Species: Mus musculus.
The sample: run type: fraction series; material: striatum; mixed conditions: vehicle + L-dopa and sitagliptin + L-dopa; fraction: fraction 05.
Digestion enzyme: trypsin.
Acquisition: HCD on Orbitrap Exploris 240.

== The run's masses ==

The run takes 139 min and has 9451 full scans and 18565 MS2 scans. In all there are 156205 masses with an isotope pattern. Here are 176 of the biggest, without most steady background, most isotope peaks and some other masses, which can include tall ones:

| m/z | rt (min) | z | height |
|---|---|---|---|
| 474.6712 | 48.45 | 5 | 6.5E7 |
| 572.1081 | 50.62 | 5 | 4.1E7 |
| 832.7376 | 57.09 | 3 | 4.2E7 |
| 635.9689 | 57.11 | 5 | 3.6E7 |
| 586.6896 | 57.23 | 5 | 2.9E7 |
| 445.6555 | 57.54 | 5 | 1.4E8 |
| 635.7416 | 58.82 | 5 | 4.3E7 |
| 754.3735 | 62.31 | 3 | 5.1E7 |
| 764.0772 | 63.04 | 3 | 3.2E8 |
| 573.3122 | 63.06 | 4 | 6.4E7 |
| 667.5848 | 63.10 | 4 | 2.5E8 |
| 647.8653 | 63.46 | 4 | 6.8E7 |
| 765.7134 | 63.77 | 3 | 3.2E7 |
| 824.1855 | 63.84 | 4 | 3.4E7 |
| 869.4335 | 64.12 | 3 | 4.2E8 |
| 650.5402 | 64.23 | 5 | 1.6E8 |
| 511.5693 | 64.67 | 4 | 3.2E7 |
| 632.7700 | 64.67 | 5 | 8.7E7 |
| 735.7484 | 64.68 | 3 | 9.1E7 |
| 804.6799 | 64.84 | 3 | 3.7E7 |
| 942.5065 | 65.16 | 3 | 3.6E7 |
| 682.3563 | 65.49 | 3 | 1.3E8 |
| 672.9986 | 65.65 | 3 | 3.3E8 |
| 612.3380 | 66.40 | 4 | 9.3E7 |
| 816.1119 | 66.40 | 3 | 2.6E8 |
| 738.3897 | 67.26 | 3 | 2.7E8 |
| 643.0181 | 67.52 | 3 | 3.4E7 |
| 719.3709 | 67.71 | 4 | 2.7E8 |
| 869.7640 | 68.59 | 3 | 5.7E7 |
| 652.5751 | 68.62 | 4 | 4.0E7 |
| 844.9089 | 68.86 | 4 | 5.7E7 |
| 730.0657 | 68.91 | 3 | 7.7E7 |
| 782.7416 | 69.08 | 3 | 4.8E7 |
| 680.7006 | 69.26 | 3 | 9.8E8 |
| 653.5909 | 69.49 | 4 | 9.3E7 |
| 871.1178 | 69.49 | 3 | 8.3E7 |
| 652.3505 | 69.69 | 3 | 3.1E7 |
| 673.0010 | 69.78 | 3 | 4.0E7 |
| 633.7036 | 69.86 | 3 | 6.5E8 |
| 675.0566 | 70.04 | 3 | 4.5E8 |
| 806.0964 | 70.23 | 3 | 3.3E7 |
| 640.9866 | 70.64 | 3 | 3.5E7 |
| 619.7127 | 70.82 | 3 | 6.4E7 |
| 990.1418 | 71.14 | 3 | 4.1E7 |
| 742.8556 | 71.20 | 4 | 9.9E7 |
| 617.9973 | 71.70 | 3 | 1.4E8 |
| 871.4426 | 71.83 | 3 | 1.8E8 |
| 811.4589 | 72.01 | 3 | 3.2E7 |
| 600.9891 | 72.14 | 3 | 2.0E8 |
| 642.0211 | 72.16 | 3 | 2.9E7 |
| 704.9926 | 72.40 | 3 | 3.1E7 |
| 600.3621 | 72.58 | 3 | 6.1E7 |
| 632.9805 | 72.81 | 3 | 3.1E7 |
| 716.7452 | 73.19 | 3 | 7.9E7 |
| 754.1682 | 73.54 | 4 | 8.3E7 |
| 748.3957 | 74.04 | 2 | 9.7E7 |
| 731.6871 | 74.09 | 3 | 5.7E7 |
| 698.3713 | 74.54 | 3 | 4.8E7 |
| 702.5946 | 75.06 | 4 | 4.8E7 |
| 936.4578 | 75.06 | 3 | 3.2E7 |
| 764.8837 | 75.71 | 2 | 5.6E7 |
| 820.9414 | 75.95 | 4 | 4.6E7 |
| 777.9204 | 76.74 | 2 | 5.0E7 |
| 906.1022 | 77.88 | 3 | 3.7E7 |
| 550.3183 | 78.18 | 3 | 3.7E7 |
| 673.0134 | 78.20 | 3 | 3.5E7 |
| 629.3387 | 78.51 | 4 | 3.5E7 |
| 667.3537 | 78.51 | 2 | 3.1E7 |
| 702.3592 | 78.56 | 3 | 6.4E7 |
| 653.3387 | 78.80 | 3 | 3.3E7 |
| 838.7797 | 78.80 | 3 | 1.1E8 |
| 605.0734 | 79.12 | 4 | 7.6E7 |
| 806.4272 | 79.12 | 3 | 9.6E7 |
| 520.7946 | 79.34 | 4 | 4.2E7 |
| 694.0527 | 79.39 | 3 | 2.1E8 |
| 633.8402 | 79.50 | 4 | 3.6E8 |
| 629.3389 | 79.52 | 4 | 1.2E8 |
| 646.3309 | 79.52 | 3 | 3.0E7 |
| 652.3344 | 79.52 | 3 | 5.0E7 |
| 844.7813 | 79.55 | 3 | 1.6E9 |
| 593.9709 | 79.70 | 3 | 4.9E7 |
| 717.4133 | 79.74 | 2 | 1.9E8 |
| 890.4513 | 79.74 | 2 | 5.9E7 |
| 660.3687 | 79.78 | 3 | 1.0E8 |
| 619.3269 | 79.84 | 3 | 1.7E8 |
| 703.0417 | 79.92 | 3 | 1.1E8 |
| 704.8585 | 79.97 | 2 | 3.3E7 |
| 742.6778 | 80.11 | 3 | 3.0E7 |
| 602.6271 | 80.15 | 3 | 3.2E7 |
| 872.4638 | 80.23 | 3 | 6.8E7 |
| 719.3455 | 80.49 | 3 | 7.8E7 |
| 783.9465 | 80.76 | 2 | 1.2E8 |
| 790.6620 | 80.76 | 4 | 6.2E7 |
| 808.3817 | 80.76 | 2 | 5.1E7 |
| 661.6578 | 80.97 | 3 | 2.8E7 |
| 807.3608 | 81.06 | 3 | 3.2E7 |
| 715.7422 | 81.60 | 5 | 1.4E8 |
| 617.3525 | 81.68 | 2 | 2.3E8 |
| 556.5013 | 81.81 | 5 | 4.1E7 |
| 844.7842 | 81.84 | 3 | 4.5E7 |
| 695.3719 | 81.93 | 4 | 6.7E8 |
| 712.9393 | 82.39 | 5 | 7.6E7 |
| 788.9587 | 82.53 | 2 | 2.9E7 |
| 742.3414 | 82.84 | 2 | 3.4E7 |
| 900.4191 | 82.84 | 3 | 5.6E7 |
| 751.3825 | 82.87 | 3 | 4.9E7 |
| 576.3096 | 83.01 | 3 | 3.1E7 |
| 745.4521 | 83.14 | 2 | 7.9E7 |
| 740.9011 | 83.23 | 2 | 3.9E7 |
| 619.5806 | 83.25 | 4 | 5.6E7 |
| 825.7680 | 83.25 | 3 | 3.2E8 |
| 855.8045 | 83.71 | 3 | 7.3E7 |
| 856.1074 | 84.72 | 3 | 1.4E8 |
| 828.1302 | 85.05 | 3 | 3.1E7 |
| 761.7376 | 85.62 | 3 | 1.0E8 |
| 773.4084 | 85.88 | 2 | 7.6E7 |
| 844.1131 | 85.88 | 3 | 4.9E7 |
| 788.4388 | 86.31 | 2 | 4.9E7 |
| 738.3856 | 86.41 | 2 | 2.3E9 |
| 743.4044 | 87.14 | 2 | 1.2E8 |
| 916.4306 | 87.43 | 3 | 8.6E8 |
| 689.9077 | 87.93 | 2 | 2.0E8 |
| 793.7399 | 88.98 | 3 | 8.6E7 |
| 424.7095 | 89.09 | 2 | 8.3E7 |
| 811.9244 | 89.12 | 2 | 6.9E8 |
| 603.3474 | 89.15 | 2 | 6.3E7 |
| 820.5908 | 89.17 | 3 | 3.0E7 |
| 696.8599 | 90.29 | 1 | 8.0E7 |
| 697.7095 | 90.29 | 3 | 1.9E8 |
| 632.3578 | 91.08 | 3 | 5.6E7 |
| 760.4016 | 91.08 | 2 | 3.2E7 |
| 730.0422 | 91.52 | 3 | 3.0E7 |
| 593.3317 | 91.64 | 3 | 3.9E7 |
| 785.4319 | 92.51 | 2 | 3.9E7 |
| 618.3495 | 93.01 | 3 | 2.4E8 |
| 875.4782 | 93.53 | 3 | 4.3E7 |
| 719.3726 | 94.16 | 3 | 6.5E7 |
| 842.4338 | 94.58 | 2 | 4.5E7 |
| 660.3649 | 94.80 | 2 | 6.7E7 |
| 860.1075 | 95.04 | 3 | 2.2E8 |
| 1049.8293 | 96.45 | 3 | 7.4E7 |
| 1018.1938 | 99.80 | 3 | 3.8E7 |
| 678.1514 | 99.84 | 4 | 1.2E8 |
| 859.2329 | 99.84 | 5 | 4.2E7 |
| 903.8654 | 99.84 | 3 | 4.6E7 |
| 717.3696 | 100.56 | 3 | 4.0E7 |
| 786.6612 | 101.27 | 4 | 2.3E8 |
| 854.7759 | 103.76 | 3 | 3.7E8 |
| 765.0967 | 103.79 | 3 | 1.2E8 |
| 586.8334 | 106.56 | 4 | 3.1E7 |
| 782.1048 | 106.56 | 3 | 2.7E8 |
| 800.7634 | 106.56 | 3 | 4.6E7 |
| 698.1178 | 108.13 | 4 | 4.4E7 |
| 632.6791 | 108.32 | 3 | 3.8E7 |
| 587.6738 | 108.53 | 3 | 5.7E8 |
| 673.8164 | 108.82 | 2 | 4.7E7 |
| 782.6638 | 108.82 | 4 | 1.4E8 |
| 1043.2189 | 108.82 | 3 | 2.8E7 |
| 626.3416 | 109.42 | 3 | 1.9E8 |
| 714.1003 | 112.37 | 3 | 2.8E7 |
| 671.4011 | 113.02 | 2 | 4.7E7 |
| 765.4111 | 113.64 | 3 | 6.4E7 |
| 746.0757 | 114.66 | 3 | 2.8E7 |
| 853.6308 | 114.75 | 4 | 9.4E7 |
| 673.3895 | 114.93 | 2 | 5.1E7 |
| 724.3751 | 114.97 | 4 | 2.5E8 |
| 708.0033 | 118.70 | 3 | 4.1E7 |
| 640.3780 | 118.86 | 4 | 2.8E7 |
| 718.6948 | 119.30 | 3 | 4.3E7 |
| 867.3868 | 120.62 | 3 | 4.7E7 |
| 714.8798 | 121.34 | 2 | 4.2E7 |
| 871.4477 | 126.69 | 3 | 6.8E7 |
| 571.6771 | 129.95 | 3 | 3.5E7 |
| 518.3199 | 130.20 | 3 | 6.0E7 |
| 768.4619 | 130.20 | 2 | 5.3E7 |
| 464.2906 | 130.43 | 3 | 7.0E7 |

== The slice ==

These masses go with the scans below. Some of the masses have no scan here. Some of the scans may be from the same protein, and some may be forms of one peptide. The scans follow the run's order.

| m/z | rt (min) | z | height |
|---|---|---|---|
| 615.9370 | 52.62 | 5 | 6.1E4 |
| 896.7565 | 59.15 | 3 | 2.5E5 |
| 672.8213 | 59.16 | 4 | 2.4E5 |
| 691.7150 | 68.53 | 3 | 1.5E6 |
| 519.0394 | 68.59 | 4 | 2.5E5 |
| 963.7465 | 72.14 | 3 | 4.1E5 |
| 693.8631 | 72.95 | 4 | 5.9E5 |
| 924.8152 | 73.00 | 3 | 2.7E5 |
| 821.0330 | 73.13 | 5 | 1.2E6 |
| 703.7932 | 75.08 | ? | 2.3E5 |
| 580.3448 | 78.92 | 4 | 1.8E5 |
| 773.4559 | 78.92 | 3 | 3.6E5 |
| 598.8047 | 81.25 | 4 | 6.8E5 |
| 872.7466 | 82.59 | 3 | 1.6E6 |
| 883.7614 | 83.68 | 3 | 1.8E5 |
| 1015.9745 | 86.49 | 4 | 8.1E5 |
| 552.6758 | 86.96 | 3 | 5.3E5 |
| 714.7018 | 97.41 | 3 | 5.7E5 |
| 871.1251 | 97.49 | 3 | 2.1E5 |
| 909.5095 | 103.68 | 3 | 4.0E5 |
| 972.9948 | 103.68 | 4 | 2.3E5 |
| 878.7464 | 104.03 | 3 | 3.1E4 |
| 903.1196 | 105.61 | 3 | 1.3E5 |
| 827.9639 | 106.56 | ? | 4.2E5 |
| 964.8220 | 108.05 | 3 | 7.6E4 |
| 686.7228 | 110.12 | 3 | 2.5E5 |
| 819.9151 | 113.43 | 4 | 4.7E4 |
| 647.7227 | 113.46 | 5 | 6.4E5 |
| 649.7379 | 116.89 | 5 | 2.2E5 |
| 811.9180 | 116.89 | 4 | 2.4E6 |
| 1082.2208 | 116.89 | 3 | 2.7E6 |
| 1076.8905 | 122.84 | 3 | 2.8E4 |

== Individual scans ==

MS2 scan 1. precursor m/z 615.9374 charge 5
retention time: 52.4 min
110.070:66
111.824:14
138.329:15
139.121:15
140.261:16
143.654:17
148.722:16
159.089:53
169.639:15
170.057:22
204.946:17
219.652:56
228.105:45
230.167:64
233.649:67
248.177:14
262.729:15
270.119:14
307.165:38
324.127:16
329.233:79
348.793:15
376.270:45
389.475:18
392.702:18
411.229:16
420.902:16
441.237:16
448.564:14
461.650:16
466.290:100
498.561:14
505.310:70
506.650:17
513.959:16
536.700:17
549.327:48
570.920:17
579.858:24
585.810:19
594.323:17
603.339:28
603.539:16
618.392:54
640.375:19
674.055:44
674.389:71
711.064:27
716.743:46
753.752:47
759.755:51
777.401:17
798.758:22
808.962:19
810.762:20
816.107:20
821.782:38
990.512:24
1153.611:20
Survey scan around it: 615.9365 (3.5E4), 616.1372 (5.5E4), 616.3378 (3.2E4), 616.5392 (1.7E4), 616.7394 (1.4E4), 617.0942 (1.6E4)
Peptide matches:
- [+229.1629]-VHM[+15.9949]WEQTVK[+229.1629]K[+229.1629]DENEIEK[+229.1629] - 0.99
Source protein: Structural maintenance of chromosomes protein 1A (Smc1a, Q9CU62)
Explained peaks: 110.070 = H immonium | 159.089 = W immonium | 230.167 = intact tag | 233.649 = b2(2+) | 307.165 = b3(2+) | 329.233 = b1 | 376.270 = y1 | 466.290 = b2 | 505.310 = y2 | 549.327 = b3-CH4SO | 618.392 = y3 | 640.375 = y10(3+) | 674.055 = y11(3+) | 674.389 = y11(3+)+i | 716.743 = y12(3+) | 759.755 = y13(3+) | 821.782 = y14(3+) | 990.512 = y6

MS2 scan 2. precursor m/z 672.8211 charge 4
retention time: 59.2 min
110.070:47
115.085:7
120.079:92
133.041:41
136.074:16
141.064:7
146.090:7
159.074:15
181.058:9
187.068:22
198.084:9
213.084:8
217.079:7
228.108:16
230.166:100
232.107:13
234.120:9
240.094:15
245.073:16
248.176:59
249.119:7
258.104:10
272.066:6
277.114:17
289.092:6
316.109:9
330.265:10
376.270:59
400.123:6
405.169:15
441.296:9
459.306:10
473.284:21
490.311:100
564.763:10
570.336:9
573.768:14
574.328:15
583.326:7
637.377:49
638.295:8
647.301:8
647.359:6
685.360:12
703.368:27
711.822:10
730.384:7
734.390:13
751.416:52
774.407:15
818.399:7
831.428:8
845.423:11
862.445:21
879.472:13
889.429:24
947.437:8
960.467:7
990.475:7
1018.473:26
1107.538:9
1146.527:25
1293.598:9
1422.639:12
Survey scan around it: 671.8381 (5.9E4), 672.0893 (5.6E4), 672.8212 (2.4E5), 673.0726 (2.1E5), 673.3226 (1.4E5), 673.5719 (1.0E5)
Peptide matches:
- ADETK[+229.1629]DEQFEQC[+57.0215]VQNFNK[+229.1629] - 0.99
Source protein: Myc box-dependent-interacting protein 1 (Bin1, O08539)
Explained peaks: 120.079 = F immonium | 133.041 = C(cam) immonium | 159.074 = a2 | 187.068 = b2 | 217.079 = internal DE-CO | 230.166 = intact tag | 240.094 = internal EQ-H2O | 245.073 = internal DE | 249.119 = internal FE-CO | 258.104 = internal EQ | 277.114 = internal FE | 289.092 = internal QC[+57.0215] | 316.109 = b3 | 376.270 = y1 | 405.169 = internal EQF | 441.296 = internal TK[+229.1629]-H2O | 459.306 = internal TK[+229.1629] | 473.284 = y2-NH3 | 490.311 = y2 | 564.763 = b8-H2O(2+) | 573.768 = b8(2+) | 574.328 = internal TK[+229.1629]D | 637.377 = y3 | 638.295 = b9-H2O(2+) | 647.301 = b9(2+) | 703.368 = internal DETK[+229.1629] | 711.822 = b10(2+) | 730.384 = internal K[+229.1629]DEQ | 734.390 = y4-NH3 | 751.416 = y4 | 774.407 = b5 | 862.445 = y5-NH3 | 879.472 = y5 | 889.429 = b6 | 990.475 = a7 | 1018.473 = b7 | 1146.527 = b8 | 1293.598 = b9 | 1422.639 = b10

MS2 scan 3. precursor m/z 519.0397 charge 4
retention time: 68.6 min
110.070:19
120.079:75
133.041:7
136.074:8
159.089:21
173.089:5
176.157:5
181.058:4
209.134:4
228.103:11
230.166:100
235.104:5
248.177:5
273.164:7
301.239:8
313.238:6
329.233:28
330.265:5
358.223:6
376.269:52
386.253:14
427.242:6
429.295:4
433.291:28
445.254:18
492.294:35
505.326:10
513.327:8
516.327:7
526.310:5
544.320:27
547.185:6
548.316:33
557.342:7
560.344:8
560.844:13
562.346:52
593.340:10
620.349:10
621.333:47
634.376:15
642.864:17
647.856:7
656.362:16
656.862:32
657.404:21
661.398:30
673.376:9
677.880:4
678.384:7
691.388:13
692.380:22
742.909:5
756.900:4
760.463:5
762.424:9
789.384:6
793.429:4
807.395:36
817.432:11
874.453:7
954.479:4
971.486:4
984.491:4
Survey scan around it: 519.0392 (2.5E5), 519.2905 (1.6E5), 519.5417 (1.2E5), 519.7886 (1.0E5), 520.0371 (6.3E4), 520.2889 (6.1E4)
Peptide matches:
- [+229.1629]-VYEADFK[+229.1629]AEWK[+229.1629] - 0.99
Source protein: Transcription factor A, mitochondrial (Tfam, P40630)
Explained peaks: 120.079 = F immonium | 136.074 = Y immonium | 159.089 = W immonium | 230.166 = intact tag | 273.164 = y2-NH3(2+) | 301.239 = a1 | 329.233 = b1 | 376.269 = y1 | 429.295 = internal K[+229.1629]A | 492.294 = b2 | 505.326 = internal FK[+229.1629] | 560.344 = y5(2+) | 562.346 = y2 | 593.340 = a3 | 620.349 = internal DFK[+229.1629] | 621.333 = b3 | 656.362 = b7(2+) | 673.376 = y3-H2O | 691.388 = y3 | 762.424 = y4 | 789.384 = b5-H2O | 807.395 = b5

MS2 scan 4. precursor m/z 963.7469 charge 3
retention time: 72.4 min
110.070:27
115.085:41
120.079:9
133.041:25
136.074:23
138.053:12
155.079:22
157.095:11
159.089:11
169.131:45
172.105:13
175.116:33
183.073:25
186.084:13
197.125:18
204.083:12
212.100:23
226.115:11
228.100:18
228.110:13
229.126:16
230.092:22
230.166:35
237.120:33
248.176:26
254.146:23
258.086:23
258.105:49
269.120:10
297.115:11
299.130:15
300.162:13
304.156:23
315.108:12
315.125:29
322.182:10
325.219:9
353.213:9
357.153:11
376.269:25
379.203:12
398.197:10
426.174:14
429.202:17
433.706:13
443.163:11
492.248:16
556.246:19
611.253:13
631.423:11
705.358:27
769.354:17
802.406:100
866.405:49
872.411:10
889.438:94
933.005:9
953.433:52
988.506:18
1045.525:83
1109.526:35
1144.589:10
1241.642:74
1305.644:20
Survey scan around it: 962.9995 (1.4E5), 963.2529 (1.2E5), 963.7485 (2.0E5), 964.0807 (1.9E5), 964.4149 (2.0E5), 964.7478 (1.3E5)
Peptide matches:
- [+42.0106]-SAGGPC[+57.0215]PAGAGGGPGGSSC[+57.0215]PVGVSPGGVSM[+15.9949]FR - 0.90
Source protein: Golgi-associated PDZ and coiled-coil motif-containing protein (Gopc, Q8BH60)
Explained peaks: 120.079 = F immonium | 133.041 = C(cam) immonium | 175.116 = y1 | 183.073 = b2-H2O | 186.084 = internal AGG | 212.100 = internal GGP | 226.115 = internal PAG | 254.146 = internal PVG | 258.105 = b3 | 269.120 = internal GGGP | 297.115 = b4-H2O | 299.130 = internal PGGS | 315.108 = internal GPC[+57.0215] | 315.125 = b4 | 322.182 = y2 | 353.213 = internal PVGV | 357.153 = internal C[+57.0215]PV | 398.197 = internal PGGVS | 426.174 = internal PC[+57.0215]PA | 433.706 = y8(2+) | 492.248 = y4-CH4SO | 556.246 = y4 | 705.358 = y7-CH4SO | 769.354 = y7 | 802.406 = y8-CH4SO | 866.405 = y8 | 889.438 = y9-CH4SO | 953.433 = y9 | 988.506 = y10-CH4SO | 1045.525 = y11-CH4SO | 1109.526 = y11 | 1144.589 = y12-CH4SO | 1241.642 = y13-CH4SO | 1305.644 = y13

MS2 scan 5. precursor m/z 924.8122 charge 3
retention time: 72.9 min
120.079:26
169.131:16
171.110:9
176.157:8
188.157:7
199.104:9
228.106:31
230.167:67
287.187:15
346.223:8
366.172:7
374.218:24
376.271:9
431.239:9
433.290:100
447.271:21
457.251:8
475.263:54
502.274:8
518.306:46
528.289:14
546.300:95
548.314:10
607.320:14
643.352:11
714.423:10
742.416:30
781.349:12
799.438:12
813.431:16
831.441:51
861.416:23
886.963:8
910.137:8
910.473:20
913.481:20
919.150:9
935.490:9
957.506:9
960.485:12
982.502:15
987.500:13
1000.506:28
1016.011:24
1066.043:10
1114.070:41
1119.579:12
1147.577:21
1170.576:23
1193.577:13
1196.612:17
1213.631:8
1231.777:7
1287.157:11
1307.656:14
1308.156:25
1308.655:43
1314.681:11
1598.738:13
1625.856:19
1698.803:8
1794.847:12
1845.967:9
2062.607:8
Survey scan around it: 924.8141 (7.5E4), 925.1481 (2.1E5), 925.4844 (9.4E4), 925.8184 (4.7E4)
Peptide matches:
- [+229.1629]-GSTAPVGGGSFPTITPREPWDGK[+229.1629] - 0.99
Source protein: Protein disulfide-isomerase A6 (Pdia6, Q922R8)
Explained peaks: 120.079 = F immonium | 171.110 = internal PT-CO | 199.104 = internal PT | 230.167 = intact tag | 287.187 = b1 | 346.223 = a2 | 374.218 = b2 | 376.271 = y1 | 433.290 = y2 | 447.271 = a3 | 457.251 = b3-H2O | 475.263 = b3 | 518.306 = a4 | 528.289 = b4-H2O | 546.300 = b4 | 548.314 = y3 | 607.320 = y8(2+) | 643.352 = b5 | 714.423 = a6 | 742.416 = b6 | 781.349 = internal PREPWD | 799.438 = b7 | 813.431 = y12(2+) | 831.441 = y5 | 886.963 = y13(2+) | 913.481 = b9 | 960.485 = y6 | 982.502 = b10-H2O | 987.500 = y16(2+) | 1000.506 = b10 | 1016.011 = y17(2+) | 1114.070 = y19(2+) | 1119.579 = a11 | 1147.577 = b11 | 1170.576 = b21(2+) | 1196.612 = y8-NH3 | 1213.631 = y8 | 1314.681 = y9 | 1625.856 = y12

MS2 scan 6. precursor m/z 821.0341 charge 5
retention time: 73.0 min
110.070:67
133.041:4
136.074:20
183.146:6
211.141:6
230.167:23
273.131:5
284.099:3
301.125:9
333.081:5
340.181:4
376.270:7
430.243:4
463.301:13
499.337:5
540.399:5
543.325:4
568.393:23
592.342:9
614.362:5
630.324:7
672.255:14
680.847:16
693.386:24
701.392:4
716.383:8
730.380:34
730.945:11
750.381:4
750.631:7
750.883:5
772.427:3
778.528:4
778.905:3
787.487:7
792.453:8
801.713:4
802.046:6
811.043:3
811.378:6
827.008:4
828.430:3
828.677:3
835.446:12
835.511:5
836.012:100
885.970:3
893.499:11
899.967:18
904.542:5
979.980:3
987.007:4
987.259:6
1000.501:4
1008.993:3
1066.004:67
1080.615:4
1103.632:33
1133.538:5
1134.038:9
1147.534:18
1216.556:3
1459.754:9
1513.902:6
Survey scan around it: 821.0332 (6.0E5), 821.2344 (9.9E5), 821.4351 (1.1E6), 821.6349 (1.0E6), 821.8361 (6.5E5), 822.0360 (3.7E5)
Peptide matches:
- [+229.1629]-AELASC[+57.0215]RLETVPLEC[+57.0215]GDYHPLK[+229.1629]PITVTESK[+229.1629] - 0.99
Source protein: VPS35 endosomal protein-sorting factor-like (Vps35l, Q8BWQ6)
Explained peaks: 110.070 = H immonium | 133.041 = C(cam) immonium | 136.074 = Y immonium | 183.146 = internal PL-CO | 211.141 = internal PL | 230.167 = intact tag | 273.131 = internal YH-CO | 301.125 = internal YH | 333.081 = internal C[+57.0215]GD | 340.181 = internal PLE | 376.270 = y1 | 430.243 = b2 | 463.301 = y2 | 543.325 = b3 | 568.393 = internal PLK[+229.1629] | 592.342 = y3 | 614.362 = b4 | 630.324 = b9(2+) | 672.255 = internal PLEC[+57.0215]GD | 680.847 = b10(2+) | 693.386 = y4 | 701.392 = b5 | 730.380 = b11(2+) | 730.945 = y9(2+) | 778.528 = internal PLK[+229.1629]PI | 778.905 = b12(2+) | 787.487 = y10(2+) | 792.453 = y5 | 811.043 = b19(3+) | 811.378 = b19(3+)+i | 827.008 = y11-H2O(2+) | 835.446 = b13(2+) | 836.012 = y11(2+) | 893.499 = y6 | 899.967 = b14(2+) | 904.542 = y12(2+) | 979.980 = b15(2+) | 1000.501 = b7-NH3 | 1066.004 = b17(2+) | 1103.632 = y8 | 1147.534 = b18(2+) | 1459.754 = b11

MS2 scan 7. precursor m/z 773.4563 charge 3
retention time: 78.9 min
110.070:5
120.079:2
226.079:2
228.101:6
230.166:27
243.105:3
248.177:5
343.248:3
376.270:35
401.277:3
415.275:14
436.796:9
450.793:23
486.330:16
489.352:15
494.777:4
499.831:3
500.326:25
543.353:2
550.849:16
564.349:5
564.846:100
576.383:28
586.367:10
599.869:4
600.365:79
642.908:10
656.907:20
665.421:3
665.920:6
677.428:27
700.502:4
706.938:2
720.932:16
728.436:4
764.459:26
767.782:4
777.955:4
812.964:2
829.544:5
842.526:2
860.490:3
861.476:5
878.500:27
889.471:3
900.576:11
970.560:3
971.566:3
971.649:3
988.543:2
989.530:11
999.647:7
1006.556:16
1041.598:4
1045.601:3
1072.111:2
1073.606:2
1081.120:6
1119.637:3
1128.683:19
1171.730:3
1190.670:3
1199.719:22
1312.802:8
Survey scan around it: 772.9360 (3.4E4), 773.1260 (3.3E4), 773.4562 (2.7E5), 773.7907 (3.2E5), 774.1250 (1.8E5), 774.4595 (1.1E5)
Peptide matches:
- [+229.1629]-LK[+229.1629]EAVEAIQNSTSIK[+229.1629] - 0.99
Source protein: Cullin-4B (Cul4b, A2A432)
Explained peaks: 230.166 = intact tag | 243.105 = internal QN | 343.248 = b1 | 376.270 = y1 | 415.275 = b3(2+) | 450.793 = b4(2+) | 489.352 = y2 | 494.777 = y7-H2O(2+) | 500.326 = b5(2+) | 564.846 = b6(2+) | 576.383 = y3 | 600.365 = b7(2+) | 656.907 = b8(2+) | 677.428 = y4 | 700.502 = b2 | 720.932 = b9(2+) | 764.459 = y5 | 767.782 = prec-NH3(3+) | 777.955 = b10(2+) | 829.544 = b3 | 860.490 = y6-H2O | 861.476 = y6-NH3 | 878.500 = y6 | 900.576 = b4 | 971.649 = a5 | 989.530 = y7-NH3 | 999.647 = b5 | 1006.556 = y7 | 1119.637 = y8 | 1128.683 = b6 | 1171.730 = a7 | 1190.670 = y9 | 1199.719 = b7 | 1312.802 = b8

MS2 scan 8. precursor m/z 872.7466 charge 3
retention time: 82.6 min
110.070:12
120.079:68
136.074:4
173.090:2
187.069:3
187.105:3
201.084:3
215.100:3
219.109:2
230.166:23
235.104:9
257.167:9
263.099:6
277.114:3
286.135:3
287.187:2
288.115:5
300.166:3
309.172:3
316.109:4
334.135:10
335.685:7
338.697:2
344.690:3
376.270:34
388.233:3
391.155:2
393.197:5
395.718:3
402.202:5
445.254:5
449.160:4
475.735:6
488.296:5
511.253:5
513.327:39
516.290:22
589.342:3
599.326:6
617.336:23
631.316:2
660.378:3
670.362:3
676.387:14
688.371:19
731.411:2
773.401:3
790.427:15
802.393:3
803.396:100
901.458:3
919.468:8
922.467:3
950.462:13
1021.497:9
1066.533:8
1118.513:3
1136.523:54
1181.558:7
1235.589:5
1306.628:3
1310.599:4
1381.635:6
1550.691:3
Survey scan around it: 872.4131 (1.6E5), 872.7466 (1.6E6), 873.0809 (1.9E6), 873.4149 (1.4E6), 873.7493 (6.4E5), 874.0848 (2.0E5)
Peptide matches:
- [+229.1629]-GTGATADFADVAEDFENYHK[+229.1629] - 0.99
Source protein: Neuropilin and tolloid-like protein 1 (Neto1, Q8R4I7)
Explained peaks: 110.070 = H immonium | 120.079 = F immonium | 136.074 = Y immonium | 173.090 = internal AT | 187.069 = internal AD | 187.105 = internal DV-CO | 201.084 = internal AE | 215.100 = internal DV | 219.109 = internal FA | 230.166 = intact tag | 235.104 = internal DF-CO | 257.167 = y2(2+) | 263.099 = internal DF | 277.114 = internal FE | 286.135 = internal ADV | 287.187 = b1 | 288.115 = internal TAD | 316.109 = internal AED | 334.135 = internal ADF | 338.697 = y3(2+) | 376.270 = y1 | 388.233 = b2 | 391.155 = internal FEN | 395.718 = y4(2+) | 445.254 = b3 | 449.160 = internal DFAD | 488.296 = a4 | 513.327 = y2 | 516.290 = b4 | 589.342 = a5 | 599.326 = b5-H2O | 617.336 = b5 | 660.378 = a6 | 670.362 = b6-H2O | 676.387 = y3 | 688.371 = b6 | 773.401 = y4-NH3 | 790.427 = y4 | 803.396 = b7 | 901.458 = y5-H2O | 919.468 = y5 | 922.467 = a8 | 950.462 = b8 | 1021.497 = b9 | 1066.533 = y6 | 1118.513 = b10-H2O | 1136.523 = b10 | 1181.558 = y7 | 1235.589 = b11 | 1306.628 = b12 | 1310.599 = y8 | 1381.635 = y9 | 1550.691 = b14

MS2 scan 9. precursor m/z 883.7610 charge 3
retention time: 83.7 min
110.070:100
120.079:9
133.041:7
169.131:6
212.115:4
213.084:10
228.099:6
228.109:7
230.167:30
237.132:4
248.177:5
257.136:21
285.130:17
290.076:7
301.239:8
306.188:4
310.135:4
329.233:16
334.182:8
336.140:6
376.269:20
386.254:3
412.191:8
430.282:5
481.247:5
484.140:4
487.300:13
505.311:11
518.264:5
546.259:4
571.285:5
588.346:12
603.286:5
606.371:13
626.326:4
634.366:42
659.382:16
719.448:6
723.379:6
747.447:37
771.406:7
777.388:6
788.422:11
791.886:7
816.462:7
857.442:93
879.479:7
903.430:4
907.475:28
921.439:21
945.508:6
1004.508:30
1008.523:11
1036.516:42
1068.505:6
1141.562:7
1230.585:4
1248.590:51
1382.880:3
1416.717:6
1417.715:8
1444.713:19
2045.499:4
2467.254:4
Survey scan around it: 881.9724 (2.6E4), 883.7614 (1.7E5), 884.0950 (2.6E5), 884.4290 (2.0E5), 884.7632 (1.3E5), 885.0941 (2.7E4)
Peptide matches:
- [+229.1629]-VTGFLC[+57.0215]EPDPVHFS[-18.0106]EAM[+15.9949]EK[+229.1629] - 0.70
- [+229.1629]-VTGFLC[+57.0215]EPDPVHFSE[-18.0106]AM[+15.9949]EK[+229.1629] - 0.20
The site of the modification is ambiguous.
Source protein: Alpha-1,3/1,6-mannosyltransferase ALG2 (Alg2, Q9DBE8)
Explained peaks (first sequence): 110.070 = H immonium | 120.079 = F immonium | 133.041 = C(cam) immonium | 213.084 = internal PD | 230.167 = intact tag | 237.132 = internal VH | 257.136 = internal HF-CO | 285.130 = internal HF | 290.076 = internal C[+57.0215]E | 301.239 = a1 | 310.135 = internal PDP | 329.233 = b1 | 334.182 = internal PVH | 376.269 = y1 | 430.282 = b2 | 481.247 = internal PVHF | 487.300 = b3 | 505.311 = y2 | 546.259 = internal PDPVH | 571.285 = y8-CH4SO(2+) | 588.346 = y3-CH4SO | 603.286 = y8(2+) | 606.371 = a4 | 634.366 = b4 | 659.382 = y4-CH4SO | 719.448 = a5 | 723.379 = y4 | 747.447 = b5 | 788.422 = y5-CH4SO | 857.442 = y6-CH4SO | 879.479 = a6 | 903.430 = y6-H2O | 907.475 = b6 | 921.439 = y6 | 1004.508 = y7-CH4SO | 1008.523 = a7 | 1036.516 = b7 | 1068.505 = y7 | 1141.562 = y8-CH4SO | 1230.585 = b9-H2O | 1248.590 = b9 | 1416.717 = a11 | 1417.715 = a11+i | 1444.713 = b11

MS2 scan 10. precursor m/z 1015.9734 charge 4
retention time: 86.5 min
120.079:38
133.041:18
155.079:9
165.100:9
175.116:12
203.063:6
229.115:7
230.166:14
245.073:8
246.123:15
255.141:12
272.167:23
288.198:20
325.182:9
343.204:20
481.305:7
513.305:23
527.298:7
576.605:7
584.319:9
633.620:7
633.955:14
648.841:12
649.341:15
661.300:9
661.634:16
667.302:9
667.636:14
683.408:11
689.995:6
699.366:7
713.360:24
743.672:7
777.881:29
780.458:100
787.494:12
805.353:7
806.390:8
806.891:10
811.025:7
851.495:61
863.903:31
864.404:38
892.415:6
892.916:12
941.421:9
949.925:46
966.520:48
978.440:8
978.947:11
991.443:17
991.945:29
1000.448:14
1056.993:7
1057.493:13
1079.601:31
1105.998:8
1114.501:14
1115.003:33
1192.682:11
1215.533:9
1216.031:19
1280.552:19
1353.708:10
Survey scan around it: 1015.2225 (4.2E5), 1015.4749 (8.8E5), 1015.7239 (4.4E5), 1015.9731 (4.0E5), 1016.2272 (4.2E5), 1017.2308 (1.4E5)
Peptide matches:
- [+229.1629]-AK[+229.1629]EHENEEEGDGDTLDSDEFC[+57.0215]ILDAPGLGIAPR at M+3 - 0.99
Source protein: Autophagy-related protein 2 homolog A (Atg2a, Q6P4T0)
Explained peaks: 120.079 = F immonium | 133.041 = C(cam) immonium | 155.079 = internal PG | 175.116 = y1 | 203.063 = internal DS | 229.115 = internal LD | 230.166 = intact tag | 245.073 = internal DE | 255.141 = y2-NH3 | 272.167 = y2 | 325.182 = internal PGLG | 343.204 = y3 | 513.305 = y5 | 527.298 = b5(2+) | 584.319 = b6(2+) | 633.620 = b13(3+) | 633.955 = b13(3+)+i | 648.841 = b7(2+) | 649.341 = b7(2+)+i | 667.302 = b14(3+) | 667.636 = b14(3+)+i | 683.408 = y7 | 713.360 = b8(2+) | 777.881 = b9(2+) | 780.458 = y8 | 787.494 = b3 | 806.390 = b10(2+) | 806.891 = b10(2+)+i | 851.495 = y9 | 863.903 = b11(2+) | 864.404 = b11(2+)+i | 892.415 = b12(2+) | 892.916 = b12(2+)+i | 941.421 = b13-NH3(2+) | 949.925 = b13(2+) | 966.520 = y10 | 991.443 = b14-H2O(2+) | 991.945 = b14-H2O(2+)+i | 1000.448 = b14(2+) | 1056.993 = b15(2+) | 1057.493 = b15(2+)+i | 1079.601 = y11 | 1105.998 = b16-NH3(2+) | 1114.501 = b16(2+) | 1115.003 = b16(2+)+i | 1192.682 = y12 | 1215.533 = b18(2+) | 1216.031 = b18(2+)+i

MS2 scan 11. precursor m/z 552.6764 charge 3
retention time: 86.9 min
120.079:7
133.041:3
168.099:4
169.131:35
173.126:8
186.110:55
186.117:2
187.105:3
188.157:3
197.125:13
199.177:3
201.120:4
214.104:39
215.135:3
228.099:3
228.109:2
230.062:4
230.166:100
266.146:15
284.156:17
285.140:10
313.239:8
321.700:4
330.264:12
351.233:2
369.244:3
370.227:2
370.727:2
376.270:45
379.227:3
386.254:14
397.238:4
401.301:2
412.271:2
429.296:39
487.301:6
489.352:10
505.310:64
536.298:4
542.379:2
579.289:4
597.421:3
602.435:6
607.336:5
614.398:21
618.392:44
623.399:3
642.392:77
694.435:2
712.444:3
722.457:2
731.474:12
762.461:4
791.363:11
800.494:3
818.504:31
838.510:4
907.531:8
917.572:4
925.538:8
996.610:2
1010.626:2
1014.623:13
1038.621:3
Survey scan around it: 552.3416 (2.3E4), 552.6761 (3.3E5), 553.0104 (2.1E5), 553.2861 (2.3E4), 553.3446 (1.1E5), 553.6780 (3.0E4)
Peptide matches:
- [+229.1629]-IAK[+100.0160]PVSLLEK[+229.1629] - 0.90
Source protein: Myc box-dependent-interacting protein 1 (Bin1, O08539)
Explained peaks: 169.131 = internal PV-CO | 173.126 = internal SL-CO | 187.105 = internal VS | 197.125 = internal PV | 201.120 = internal SL | 230.166 = intact tag | 266.146 = internal PVS-H2O | 284.156 = internal PVS | 321.700 = b3(2+) | 370.227 = b4(2+) | 376.270 = y1 | 397.238 = internal PVSL | 487.301 = y2-H2O | 505.310 = y2 | 614.398 = a3 | 618.392 = y3 | 642.392 = b3 | 731.474 = y4 | 800.494 = y5-H2O | 818.504 = y5 | 838.510 = b5 | 907.531 = b6-H2O | 917.572 = y6 | 925.538 = b6 | 996.610 = y7-H2O | 1010.626 = a7 | 1014.623 = y7 | 1038.621 = b7

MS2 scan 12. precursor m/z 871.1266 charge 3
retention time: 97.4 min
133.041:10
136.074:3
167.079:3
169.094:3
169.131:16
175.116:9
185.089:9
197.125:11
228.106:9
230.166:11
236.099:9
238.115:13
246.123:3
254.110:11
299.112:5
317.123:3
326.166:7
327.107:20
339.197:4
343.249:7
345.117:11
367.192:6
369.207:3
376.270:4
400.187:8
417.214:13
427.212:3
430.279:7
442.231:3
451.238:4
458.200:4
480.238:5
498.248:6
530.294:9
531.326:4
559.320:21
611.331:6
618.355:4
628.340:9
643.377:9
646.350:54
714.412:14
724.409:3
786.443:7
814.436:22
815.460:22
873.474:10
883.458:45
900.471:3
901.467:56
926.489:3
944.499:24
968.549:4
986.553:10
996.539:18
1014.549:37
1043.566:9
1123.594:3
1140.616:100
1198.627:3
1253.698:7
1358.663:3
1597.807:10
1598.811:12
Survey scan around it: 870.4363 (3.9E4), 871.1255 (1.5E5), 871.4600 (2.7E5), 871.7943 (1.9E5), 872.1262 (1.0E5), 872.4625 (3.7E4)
Peptide matches:
- [+229.1629]-LSESPASLPSC[+57.0215]LPVETALINQR - 0.99
Source protein: Autophagy-related protein 2 homolog A (Atg2a, Q6P4T0)
Explained peaks: 133.041 = C(cam) immonium | 167.079 = internal SP-H2O | 169.094 = internal PA | 169.131 = internal PV-CO | 175.116 = y1 | 185.089 = internal SP | 197.125 = internal PV | 230.166 = intact tag | 326.166 = internal PVE | 327.107 = internal PSC[+57.0215]-H2O | 343.249 = b1 | 345.117 = internal PSC[+57.0215] | 369.207 = internal PASL | 400.187 = y3-NH3 | 417.214 = y3 | 427.212 = internal PVET | 430.279 = b2 | 458.200 = internal LPSC[+57.0215] | 498.248 = internal PVETA | 530.294 = y4 | 531.326 = a3 | 559.320 = b3 | 611.331 = internal PVETAL | 618.355 = a4 | 628.340 = b4-H2O | 643.377 = y5 | 646.350 = b4 | 714.412 = y6 | 786.443 = a6 | 814.436 = b6 | 815.460 = y7 | 873.474 = a7 | 883.458 = b7-H2O | 901.467 = b7 | 926.489 = y8-H2O | 944.499 = y8 | 986.553 = a8 | 996.539 = b8-H2O | 1014.549 = b8 | 1043.566 = y9 | 1123.594 = y10-NH3 | 1140.616 = y10 | 1198.627 = b10 | 1253.698 = y11 | 1358.663 = b11 | 1597.807 = y14 | 1598.811 = y14+i

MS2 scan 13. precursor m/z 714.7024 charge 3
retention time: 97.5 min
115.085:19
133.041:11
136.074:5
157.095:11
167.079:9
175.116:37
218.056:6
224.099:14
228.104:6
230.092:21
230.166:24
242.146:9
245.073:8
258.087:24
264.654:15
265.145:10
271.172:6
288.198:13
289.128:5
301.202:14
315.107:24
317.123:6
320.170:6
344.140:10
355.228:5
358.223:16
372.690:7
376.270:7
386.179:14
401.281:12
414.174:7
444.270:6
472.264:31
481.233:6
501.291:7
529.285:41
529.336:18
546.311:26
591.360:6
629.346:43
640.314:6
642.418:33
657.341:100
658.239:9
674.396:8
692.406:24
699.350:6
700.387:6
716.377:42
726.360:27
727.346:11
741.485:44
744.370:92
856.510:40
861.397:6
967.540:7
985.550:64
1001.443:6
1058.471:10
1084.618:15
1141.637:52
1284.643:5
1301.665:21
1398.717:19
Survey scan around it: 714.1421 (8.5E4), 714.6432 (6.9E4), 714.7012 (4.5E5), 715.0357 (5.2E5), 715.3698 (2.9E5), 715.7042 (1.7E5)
Peptide matches:
- [+229.1629]-AGNGQSPC[+57.0215]GVEDVLQLLR - 0.99
Source protein: E3 ubiquitin-protein ligase HECTD1 (Hectd1, Q69ZR2)
Explained peaks: 133.041 = C(cam) immonium | 157.095 = internal GV | 175.116 = y1 | 218.056 = internal C[+57.0215]G | 230.092 = internal PC[+57.0215]-CO | 230.166 = intact tag | 242.146 = internal LQ | 245.073 = internal ED | 258.087 = internal PC[+57.0215] | 271.172 = y2-NH3 | 288.198 = y2 | 301.202 = b1 | 315.107 = internal PC[+57.0215]G | 317.123 = internal C[+57.0215]GV | 344.140 = internal VED | 355.228 = internal LQL | 358.223 = b2 | 401.281 = y3 | 414.174 = internal PC[+57.0215]GV | 444.270 = a3 | 472.264 = b3 | 501.291 = a4 | 529.285 = b4 | 529.336 = y4 | 629.346 = a5 | 640.314 = b5-NH3 | 642.418 = y5 | 657.341 = b5 | 658.239 = internal PC[+57.0215]GVED | 716.377 = a6 | 726.360 = b6-H2O | 727.346 = b6-NH3 | 741.485 = y6 | 744.370 = b6 | 856.510 = y7 | 967.540 = y8-H2O | 985.550 = y8 | 1001.443 = b8 | 1058.471 = b9 | 1084.618 = y9 | 1141.637 = y10 | 1284.643 = y11-NH3 | 1301.665 = y11 | 1398.717 = y12

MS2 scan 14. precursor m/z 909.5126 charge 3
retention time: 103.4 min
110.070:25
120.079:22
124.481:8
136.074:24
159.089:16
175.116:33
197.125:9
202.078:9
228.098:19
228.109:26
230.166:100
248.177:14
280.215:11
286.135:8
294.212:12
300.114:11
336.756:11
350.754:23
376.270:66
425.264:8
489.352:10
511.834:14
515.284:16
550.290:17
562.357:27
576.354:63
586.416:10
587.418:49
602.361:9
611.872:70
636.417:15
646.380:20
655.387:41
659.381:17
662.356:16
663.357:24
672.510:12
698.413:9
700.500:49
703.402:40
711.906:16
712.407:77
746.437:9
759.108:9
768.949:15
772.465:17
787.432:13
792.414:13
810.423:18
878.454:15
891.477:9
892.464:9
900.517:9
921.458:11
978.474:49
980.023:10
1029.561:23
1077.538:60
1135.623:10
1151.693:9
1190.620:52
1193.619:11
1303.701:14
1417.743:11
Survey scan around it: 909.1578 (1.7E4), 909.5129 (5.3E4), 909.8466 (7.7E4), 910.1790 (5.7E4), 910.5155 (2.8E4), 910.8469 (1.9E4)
Peptide matches:
- [+229.1629]-K[+229.1629]IPPGAEASNILVGELEFLDR - 0.99
Source protein: Sodium-driven chloride bicarbonate exchanger (Slc4a10, Q5DTL9)
Explained peaks: 120.079 = F immonium | 175.116 = y1 | 202.078 = internal SN | 230.166 = intact tag | 286.135 = internal VGE | 294.212 = b1(2+) | 350.754 = b2(2+) | 511.834 = b6(2+) | 550.290 = y4 | 576.354 = b7(2+) | 587.418 = b1 | 611.872 = b8(2+) | 646.380 = b9-H2O(2+) | 655.387 = b9(2+) | 672.510 = a2 | 700.500 = b2 | 703.402 = b10-H2O(2+) | 712.407 = b10(2+) | 768.949 = b11(2+) | 792.414 = y6 | 921.458 = y7 | 978.474 = y8 | 1077.538 = y9 | 1151.693 = b7 | 1190.620 = y10 | 1303.701 = y11 | 1417.743 = y12

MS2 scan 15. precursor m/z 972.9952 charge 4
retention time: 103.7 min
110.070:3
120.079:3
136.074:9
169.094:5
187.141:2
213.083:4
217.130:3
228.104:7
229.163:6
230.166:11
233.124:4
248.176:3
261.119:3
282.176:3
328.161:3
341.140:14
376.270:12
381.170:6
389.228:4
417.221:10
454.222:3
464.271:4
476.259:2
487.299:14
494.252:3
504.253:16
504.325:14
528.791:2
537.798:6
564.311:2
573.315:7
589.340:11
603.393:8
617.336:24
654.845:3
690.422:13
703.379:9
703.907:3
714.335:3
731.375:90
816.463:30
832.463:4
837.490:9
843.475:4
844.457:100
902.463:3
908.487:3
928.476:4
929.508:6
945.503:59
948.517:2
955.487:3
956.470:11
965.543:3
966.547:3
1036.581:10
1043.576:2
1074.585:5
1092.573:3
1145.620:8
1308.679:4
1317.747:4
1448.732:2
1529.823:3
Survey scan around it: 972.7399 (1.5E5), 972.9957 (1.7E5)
Peptide matches: unknown

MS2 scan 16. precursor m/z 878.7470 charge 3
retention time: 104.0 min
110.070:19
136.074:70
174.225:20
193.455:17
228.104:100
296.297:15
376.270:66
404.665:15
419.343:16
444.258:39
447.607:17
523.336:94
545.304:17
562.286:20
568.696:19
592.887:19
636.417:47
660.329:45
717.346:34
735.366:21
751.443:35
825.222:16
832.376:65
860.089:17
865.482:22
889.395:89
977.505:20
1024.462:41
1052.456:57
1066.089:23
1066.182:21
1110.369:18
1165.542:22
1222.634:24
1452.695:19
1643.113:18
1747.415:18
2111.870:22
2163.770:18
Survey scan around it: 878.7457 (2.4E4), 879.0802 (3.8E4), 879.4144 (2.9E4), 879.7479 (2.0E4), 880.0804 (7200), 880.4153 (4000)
Peptide matches:
- [+229.1629]-VDTDGN[+0.9840]GYISC[+57.0215]N[+0.9840]ELNDLFK[+229.1629] - 0.95
Source protein: Plastin-2 (Lcp1, Q61233)
Explained peaks: 136.074 = Y immonium | 376.270 = y1 | 444.258 = b2 | 523.336 = y2 | 545.304 = b3 | 636.417 = y3 | 660.329 = b4 | 717.346 = b5 | 751.443 = y4 | 832.376 = b6 | 865.482 = y5 | 889.395 = b7 | 1024.462 = a8 | 1052.456 = b8 | 1165.542 = b9 | 1222.634 = y8

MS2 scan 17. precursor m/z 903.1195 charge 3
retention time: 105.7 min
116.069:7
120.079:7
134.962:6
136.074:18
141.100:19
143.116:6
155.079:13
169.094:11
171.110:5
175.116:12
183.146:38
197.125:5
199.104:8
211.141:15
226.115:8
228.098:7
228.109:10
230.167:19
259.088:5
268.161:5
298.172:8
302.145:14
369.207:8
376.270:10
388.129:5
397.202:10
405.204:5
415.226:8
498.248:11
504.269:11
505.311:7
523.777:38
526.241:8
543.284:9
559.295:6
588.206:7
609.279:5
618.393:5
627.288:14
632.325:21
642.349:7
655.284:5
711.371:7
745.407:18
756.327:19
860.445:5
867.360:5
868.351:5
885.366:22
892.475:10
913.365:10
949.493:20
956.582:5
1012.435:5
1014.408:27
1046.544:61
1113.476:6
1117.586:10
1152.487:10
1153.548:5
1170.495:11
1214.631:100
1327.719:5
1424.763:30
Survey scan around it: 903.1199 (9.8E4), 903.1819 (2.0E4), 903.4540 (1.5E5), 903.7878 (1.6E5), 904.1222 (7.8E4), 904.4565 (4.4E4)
Peptide matches:
- TPVAEEEEEVGIPIPAPGFLQVTER - 0.99
Source protein: Dysbindin domain-containing protein 1 (Dbndd1, Q9CZ00)
Explained peaks: 120.079 = F immonium | 141.100 = internal PA-CO | 155.079 = internal PG | 169.094 = internal PA | 171.110 = a2 | 175.116 = y1 | 183.146 = internal IP-CO | 197.125 = internal PV | 199.104 = b2 | 211.141 = internal IP | 226.115 = internal APG | 259.088 = internal EE | 268.161 = internal PVA | 298.172 = b3 | 302.145 = internal PGF | 369.207 = b4 | 388.129 = internal EEE | 397.202 = internal PVAE | 405.204 = y3 | 415.226 = internal PGFL | 498.248 = b5 | 504.269 = y4 | 523.777 = y9(2+) | 526.241 = internal PVAEE | 543.284 = internal PGFLQ | 559.295 = y10(2+) | 609.279 = b6-H2O | 627.288 = b6 | 632.325 = y5 | 642.349 = internal PGFLQV | 655.284 = internal PVAEEE | 745.407 = y6 | 756.327 = b7 | 867.360 = b8-H2O | 885.366 = b8 | 892.475 = y7 | 949.493 = y8 | 1014.408 = b9 | 1046.544 = y9 | 1113.476 = b10 | 1117.586 = y10 | 1152.487 = b11-H2O | 1170.495 = b11 | 1214.631 = y11 | 1327.719 = y12 | 1424.763 = y13

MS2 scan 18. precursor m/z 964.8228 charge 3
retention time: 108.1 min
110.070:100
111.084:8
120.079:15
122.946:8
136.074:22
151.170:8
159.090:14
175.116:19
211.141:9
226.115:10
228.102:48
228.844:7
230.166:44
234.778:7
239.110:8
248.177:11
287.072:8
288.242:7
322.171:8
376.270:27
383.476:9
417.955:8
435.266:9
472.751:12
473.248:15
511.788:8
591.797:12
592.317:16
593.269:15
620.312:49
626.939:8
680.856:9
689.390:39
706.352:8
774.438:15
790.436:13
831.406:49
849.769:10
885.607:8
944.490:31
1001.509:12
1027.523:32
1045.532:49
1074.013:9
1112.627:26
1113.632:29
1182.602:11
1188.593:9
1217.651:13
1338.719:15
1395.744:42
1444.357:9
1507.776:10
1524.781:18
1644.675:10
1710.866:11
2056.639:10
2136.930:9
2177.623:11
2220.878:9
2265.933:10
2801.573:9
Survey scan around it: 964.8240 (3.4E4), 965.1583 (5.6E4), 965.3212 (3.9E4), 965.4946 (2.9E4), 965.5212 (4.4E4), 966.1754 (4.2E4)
Peptide matches:
- [+229.1629]-ENFPNLTHWEGPEPLQPLEFLR - 0.99
Source protein: FLYWCH-type zinc finger-containing protein 1 (Flywch1, Q8CI03)
Explained peaks: 110.070 = H immonium | 120.079 = F immonium | 159.090 = W immonium | 175.116 = y1 | 211.141 = internal PL | 226.115 = internal QP | 230.166 = intact tag | 239.110 = internal TH | 435.266 = y3 | 473.248 = b2 | 591.797 = b8(2+) | 592.317 = a3 | 620.312 = b3 | 774.438 = y6 | 831.406 = b5 | 944.490 = b6 | 1027.523 = b7-H2O | 1045.532 = b7 | 1112.627 = y9 | 1113.632 = y9+i | 1182.602 = b8 | 1338.719 = y11 | 1395.744 = y12 | 1524.781 = y13 | 1710.866 = y14

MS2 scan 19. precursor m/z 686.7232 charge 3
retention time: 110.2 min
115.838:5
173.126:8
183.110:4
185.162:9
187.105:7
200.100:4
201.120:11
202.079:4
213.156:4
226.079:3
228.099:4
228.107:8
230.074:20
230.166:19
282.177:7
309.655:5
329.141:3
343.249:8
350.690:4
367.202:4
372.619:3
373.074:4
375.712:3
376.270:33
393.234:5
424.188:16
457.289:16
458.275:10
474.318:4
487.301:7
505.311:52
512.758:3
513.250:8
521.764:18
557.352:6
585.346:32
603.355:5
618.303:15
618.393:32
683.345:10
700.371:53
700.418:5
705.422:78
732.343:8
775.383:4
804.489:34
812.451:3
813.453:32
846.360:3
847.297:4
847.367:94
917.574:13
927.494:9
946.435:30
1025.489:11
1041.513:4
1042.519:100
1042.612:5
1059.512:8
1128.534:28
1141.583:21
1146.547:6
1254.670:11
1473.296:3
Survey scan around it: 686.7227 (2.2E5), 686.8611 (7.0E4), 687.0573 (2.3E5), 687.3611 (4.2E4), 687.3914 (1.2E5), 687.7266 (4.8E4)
Peptide matches:
- [+229.1629]-LNQN[+0.9840]LNDVLVSLEK[+229.1629] - 0.98
Source protein: Myc box-dependent-interacting protein 1 (Bin1, O08539)
Explained peaks: 173.126 = internal SL-CO | 183.110 = internal SL-H2O | 185.162 = internal VL-CO | 187.105 = internal VS | 201.120 = internal SL | 202.079 = internal ND-CO | 213.156 = internal VL | 230.074 = internal ND | 230.166 = intact tag | 329.141 = internal NDV | 343.249 = b1 | 376.270 = y1 | 457.289 = b2 | 487.301 = y2-H2O | 505.311 = y2 | 557.352 = a3 | 585.346 = b3 | 618.393 = y3 | 683.345 = b4-NH3 | 700.371 = b4 | 705.422 = y4 | 804.489 = y5 | 813.453 = b5 | 917.574 = y6 | 927.494 = b6 | 1025.489 = b7-NH3 | 1042.519 = b7 | 1141.583 = b8 | 1254.670 = b9

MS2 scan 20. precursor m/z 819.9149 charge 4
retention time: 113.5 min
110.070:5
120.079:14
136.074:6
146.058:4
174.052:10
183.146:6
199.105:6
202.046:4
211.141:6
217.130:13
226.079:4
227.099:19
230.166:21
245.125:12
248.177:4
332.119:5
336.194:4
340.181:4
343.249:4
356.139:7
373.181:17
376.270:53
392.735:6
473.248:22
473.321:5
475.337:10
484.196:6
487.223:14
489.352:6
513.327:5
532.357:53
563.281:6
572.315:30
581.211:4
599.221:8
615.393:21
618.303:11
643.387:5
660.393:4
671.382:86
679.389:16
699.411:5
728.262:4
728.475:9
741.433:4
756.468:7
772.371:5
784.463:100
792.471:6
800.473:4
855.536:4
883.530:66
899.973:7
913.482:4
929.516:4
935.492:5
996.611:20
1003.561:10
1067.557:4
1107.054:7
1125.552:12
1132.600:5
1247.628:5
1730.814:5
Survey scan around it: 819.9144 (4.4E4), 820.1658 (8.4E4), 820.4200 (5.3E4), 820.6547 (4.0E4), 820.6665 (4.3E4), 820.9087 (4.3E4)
Peptide matches:
- [+229.1629]-AGDVVLVIPFQNPEEQDEGW[+31.9898]LM[+15.9949]GVK[+229.1629] - 0.85
Source protein: Myc box-dependent-interacting protein 1 (Bin1, O08539)
Explained peaks: 120.079 = F immonium | 183.146 = internal IP-CO | 199.105 = internal PE-CO | 211.141 = internal IP | 217.130 = internal PF-CO | 227.099 = internal PE | 230.166 = intact tag | 245.125 = internal PF | 356.139 = internal PEE | 373.181 = internal PFQ | 376.270 = y1 | 473.248 = b3 | 475.337 = y2 | 484.196 = internal PEEQ | 487.223 = internal PFQN | 532.357 = y3 | 572.315 = b4 | 599.221 = internal PEEQD | 615.393 = y4-CH4SO | 643.387 = a5 | 671.382 = b5 | 679.389 = y4 | 728.262 = internal PEEQDE | 728.475 = y5-CH4SO | 756.468 = a6 | 784.463 = b6 | 792.471 = y5 | 855.536 = a7 | 883.530 = b7 | 996.611 = b8 | 1003.561 = y7-CH4SO | 1067.557 = y7 | 1132.600 = y8-CH4SO | 1247.628 = y9-CH4SO | 1730.814 = y13-CH4SO

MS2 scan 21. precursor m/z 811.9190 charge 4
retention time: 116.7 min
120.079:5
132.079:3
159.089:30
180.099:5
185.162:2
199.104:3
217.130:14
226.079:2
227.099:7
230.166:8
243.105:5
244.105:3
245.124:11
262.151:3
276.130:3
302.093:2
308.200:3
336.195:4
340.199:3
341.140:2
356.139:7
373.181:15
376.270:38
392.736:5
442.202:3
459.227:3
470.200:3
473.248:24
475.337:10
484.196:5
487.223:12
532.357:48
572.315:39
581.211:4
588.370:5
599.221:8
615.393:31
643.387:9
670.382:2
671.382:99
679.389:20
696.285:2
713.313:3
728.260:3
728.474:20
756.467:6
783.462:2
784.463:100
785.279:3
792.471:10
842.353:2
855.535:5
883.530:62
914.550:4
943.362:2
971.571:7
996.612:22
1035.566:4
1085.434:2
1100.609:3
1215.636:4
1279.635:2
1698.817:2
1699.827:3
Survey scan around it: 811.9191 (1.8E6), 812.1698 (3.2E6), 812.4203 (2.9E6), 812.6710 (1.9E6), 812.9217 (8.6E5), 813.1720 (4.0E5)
Compared with scan 20, this peptide measures about 31.98 Da lighter. Recurring here: scan 20's b6, b7, b8, y1, y2, y3, y4 and y5. Moved by the same mass: scan 20's y7 to 1035.566.
Peptide matches:
- [+229.1629]-AGDVVLVIPFQNPEEQDEGWLM[+15.9949]GVK[+229.1629] - 0.99
Source protein: Myc box-dependent-interacting protein 1 (Bin1, O08539)
Explained peaks: 120.079 = F immonium | 159.089 = W immonium | 199.104 = internal PE-CO | 217.130 = internal PF-CO | 227.099 = internal PE | 230.166 = intact tag | 243.105 = internal QN | 244.105 = internal GW | 245.124 = internal PF | 276.130 = internal FQ | 302.093 = internal DEG | 308.200 = y4-CH4SO(2+) | 340.199 = y4(2+) | 341.140 = internal NPE | 356.139 = internal PEE | 373.181 = internal PFQ | 376.270 = y1 | 473.248 = b3 | 475.337 = y2 | 484.196 = internal PEEQ | 487.223 = internal PFQN | 532.357 = y3 | 572.315 = b4 | 599.221 = internal PEEQD | 615.393 = y4-CH4SO | 643.387 = a5 | 671.382 = b5 | 679.389 = y4 | 713.313 = internal PFQNPE | 728.260 = internal PEEQDE | 728.474 = y5-CH4SO | 756.467 = a6 | 784.463 = b6 | 792.471 = y5 | 855.535 = a7 | 883.530 = b7 | 914.550 = y6-CH4SO | 971.571 = y7-CH4SO | 996.612 = b8 | 1035.566 = y7 | 1100.609 = y8-CH4SO | 1215.636 = y9-CH4SO | 1279.635 = y9 | 1698.817 = y13-CH4SO | 1699.827 = y13-CH4SO+i

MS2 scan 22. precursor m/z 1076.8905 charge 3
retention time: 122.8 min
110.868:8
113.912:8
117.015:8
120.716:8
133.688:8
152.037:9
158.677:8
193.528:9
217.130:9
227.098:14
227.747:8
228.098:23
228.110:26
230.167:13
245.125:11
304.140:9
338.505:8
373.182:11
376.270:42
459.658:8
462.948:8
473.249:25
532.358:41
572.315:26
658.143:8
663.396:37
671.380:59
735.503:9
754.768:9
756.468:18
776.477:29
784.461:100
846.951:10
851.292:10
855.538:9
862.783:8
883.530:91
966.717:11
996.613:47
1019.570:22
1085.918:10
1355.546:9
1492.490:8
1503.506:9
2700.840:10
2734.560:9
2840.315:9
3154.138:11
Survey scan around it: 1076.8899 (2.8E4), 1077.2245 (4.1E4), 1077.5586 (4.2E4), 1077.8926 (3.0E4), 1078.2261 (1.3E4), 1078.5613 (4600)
Against scan 21, this peptide measures about 16.00 Da lighter. Recurring here: scan 21's b3, b4, b5, b6, b7, b8, y1 and y3. Moved by the same mass: scan 21's y4 to 663.396, y5 to 776.477, y7 to 1019.570.
Peptide matches:
- [+229.1629]-AGDVVLVIPFQNPEEQDEGWLMGVK[+229.1629] - 0.90
Source protein: Myc box-dependent-interacting protein 1 (Bin1, O08539)
Explained peaks: 217.130 = internal PF-CO | 227.098 = internal PE | 230.167 = intact tag | 245.125 = internal PF | 373.182 = internal PFQ | 376.270 = y1 | 473.249 = b3 | 532.358 = y3 | 572.315 = b4 | 663.396 = y4 | 671.380 = b5 | 756.468 = a6 | 776.477 = y5 | 784.461 = b6 | 855.538 = a7 | 883.530 = b7 | 996.613 = b8 | 1019.570 = y7

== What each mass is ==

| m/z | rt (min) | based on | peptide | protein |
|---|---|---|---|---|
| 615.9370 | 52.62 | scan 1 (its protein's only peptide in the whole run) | [+229.1629]-VHM[+15.9949]WEQTVK[+229.1629]K[+229.1629]DENEIEK[+229.1629] | Smc1a (rests on one peptide) |
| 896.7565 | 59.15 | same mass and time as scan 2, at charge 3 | ADETK[+229.1629]DEQFEQC[+57.0215]VQNFNK[+229.1629] | Bin1 |
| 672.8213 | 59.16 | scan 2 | ADETK[+229.1629]DEQFEQC[+57.0215]VQNFNK[+229.1629] | Bin1 |
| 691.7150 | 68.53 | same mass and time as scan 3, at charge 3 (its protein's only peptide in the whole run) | [+229.1629]-VYEADFK[+229.1629]AEWK[+229.1629] | Tfam (rests on one peptide) |
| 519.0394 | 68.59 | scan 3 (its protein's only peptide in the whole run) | [+229.1629]-VYEADFK[+229.1629]AEWK[+229.1629] | Tfam (rests on one peptide) |
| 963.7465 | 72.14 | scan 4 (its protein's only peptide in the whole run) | [+42.0106]-SAGGPC[+57.0215]PAGAGGGPGGSSC[+57.0215]PVGVSPGGVSM[+15.9949]FR | Gopc (rests on one peptide) |
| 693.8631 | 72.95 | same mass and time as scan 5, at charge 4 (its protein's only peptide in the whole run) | [+229.1629]-GSTAPVGGGSFPTITPREPWDGK[+229.1629] | Pdia6 (rests on one peptide) |
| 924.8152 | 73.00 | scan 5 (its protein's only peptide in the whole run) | [+229.1629]-GSTAPVGGGSFPTITPREPWDGK[+229.1629] | Pdia6 (rests on one peptide) |
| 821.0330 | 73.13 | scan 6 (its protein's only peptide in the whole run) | [+229.1629]-AELASC[+57.0215]RLETVPLEC[+57.0215]GDYHPLK[+229.1629]PITVTESK[+229.1629] | Vps35l (rests on one peptide) |
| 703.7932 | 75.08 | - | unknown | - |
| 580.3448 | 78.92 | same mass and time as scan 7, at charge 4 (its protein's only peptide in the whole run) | [+229.1629]-LK[+229.1629]EAVEAIQNSTSIK[+229.1629] | Cul4b (rests on one peptide) |
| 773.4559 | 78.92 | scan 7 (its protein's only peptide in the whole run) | [+229.1629]-LK[+229.1629]EAVEAIQNSTSIK[+229.1629] | Cul4b (rests on one peptide) |
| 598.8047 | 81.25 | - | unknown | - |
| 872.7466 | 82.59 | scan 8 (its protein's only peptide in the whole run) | [+229.1629]-GTGATADFADVAEDFENYHK[+229.1629] | Neto1 (rests on one peptide) |
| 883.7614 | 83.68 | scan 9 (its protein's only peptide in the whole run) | [+229.1629]-VTGFLC[+57.0215]EPDPVHFS[-18.0106]EAM[+15.9949]EK[+229.1629] (site uncertain) | Alg2 (rests on one peptide) |
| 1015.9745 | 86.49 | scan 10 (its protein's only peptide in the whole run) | [+229.1629]-AK[+229.1629]EHENEEEGDGDTLDSDEFC[+57.0215]ILDAPGLGIAPR at M+3 | Atg2a (rests on one peptide) |
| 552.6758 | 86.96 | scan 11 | [+229.1629]-IAK[+100.0160]PVSLLEK[+229.1629] | Bin1 |
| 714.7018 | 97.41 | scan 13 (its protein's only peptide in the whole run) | [+229.1629]-AGNGQSPC[+57.0215]GVEDVLQLLR | Hectd1 (rests on one peptide) |
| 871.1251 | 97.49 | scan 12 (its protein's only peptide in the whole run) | [+229.1629]-LSESPASLPSC[+57.0215]LPVETALINQR | Atg2a (rests on one peptide) |
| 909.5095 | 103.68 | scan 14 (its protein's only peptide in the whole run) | [+229.1629]-K[+229.1629]IPPGAEASNILVGELEFLDR | Slc4a10 (rests on one peptide) |
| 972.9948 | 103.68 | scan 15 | unknown | - |
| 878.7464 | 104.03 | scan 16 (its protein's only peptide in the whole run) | [+229.1629]-VDTDGN[+0.9840]GYISC[+57.0215]N[+0.9840]ELNDLFK[+229.1629] | Lcp1 (rests on one peptide) |
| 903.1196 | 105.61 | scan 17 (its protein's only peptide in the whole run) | TPVAEEEEEVGIPIPAPGFLQVTER | Dbndd1 (rests on one peptide) |
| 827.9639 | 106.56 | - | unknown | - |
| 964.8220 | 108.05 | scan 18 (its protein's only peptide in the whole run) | [+229.1629]-ENFPNLTHWEGPEPLQPLEFLR | Flywch1 (rests on one peptide) |
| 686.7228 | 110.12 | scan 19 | [+229.1629]-LNQN[+0.9840]LNDVLVSLEK[+229.1629] | Bin1 |
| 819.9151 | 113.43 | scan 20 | [+229.1629]-AGDVVLVIPFQNPEEQDEGW[+31.9898]LM[+15.9949]GVK[+229.1629] | Bin1 |
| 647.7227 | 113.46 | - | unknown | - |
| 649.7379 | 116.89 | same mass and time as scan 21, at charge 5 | [+229.1629]-AGDVVLVIPFQNPEEQDEGWLM[+15.9949]GVK[+229.1629] | Bin1 |
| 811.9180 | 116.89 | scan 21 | [+229.1629]-AGDVVLVIPFQNPEEQDEGWLM[+15.9949]GVK[+229.1629] | Bin1 |
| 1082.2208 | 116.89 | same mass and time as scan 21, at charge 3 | [+229.1629]-AGDVVLVIPFQNPEEQDEGWLM[+15.9949]GVK[+229.1629] | Bin1 |
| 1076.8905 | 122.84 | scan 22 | [+229.1629]-AGDVVLVIPFQNPEEQDEGWLMGVK[+229.1629] | Bin1 |

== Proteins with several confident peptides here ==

- Scans 2, 11, 19, 20, 21 and 22: 4 peptides of Myc box-dependent-interacting protein 1 (Bin1, O08539). These scans cover residues 36-53, 171-180, 259-272 and 538-562 of its 588 residues.
- Scans 10 and 12: 2 peptides of Autophagy-related protein 2 homolog A (Atg2a, Q6P4T0). These scans cover residues 1240-1261 and 1322-1354 of its 1914 residues.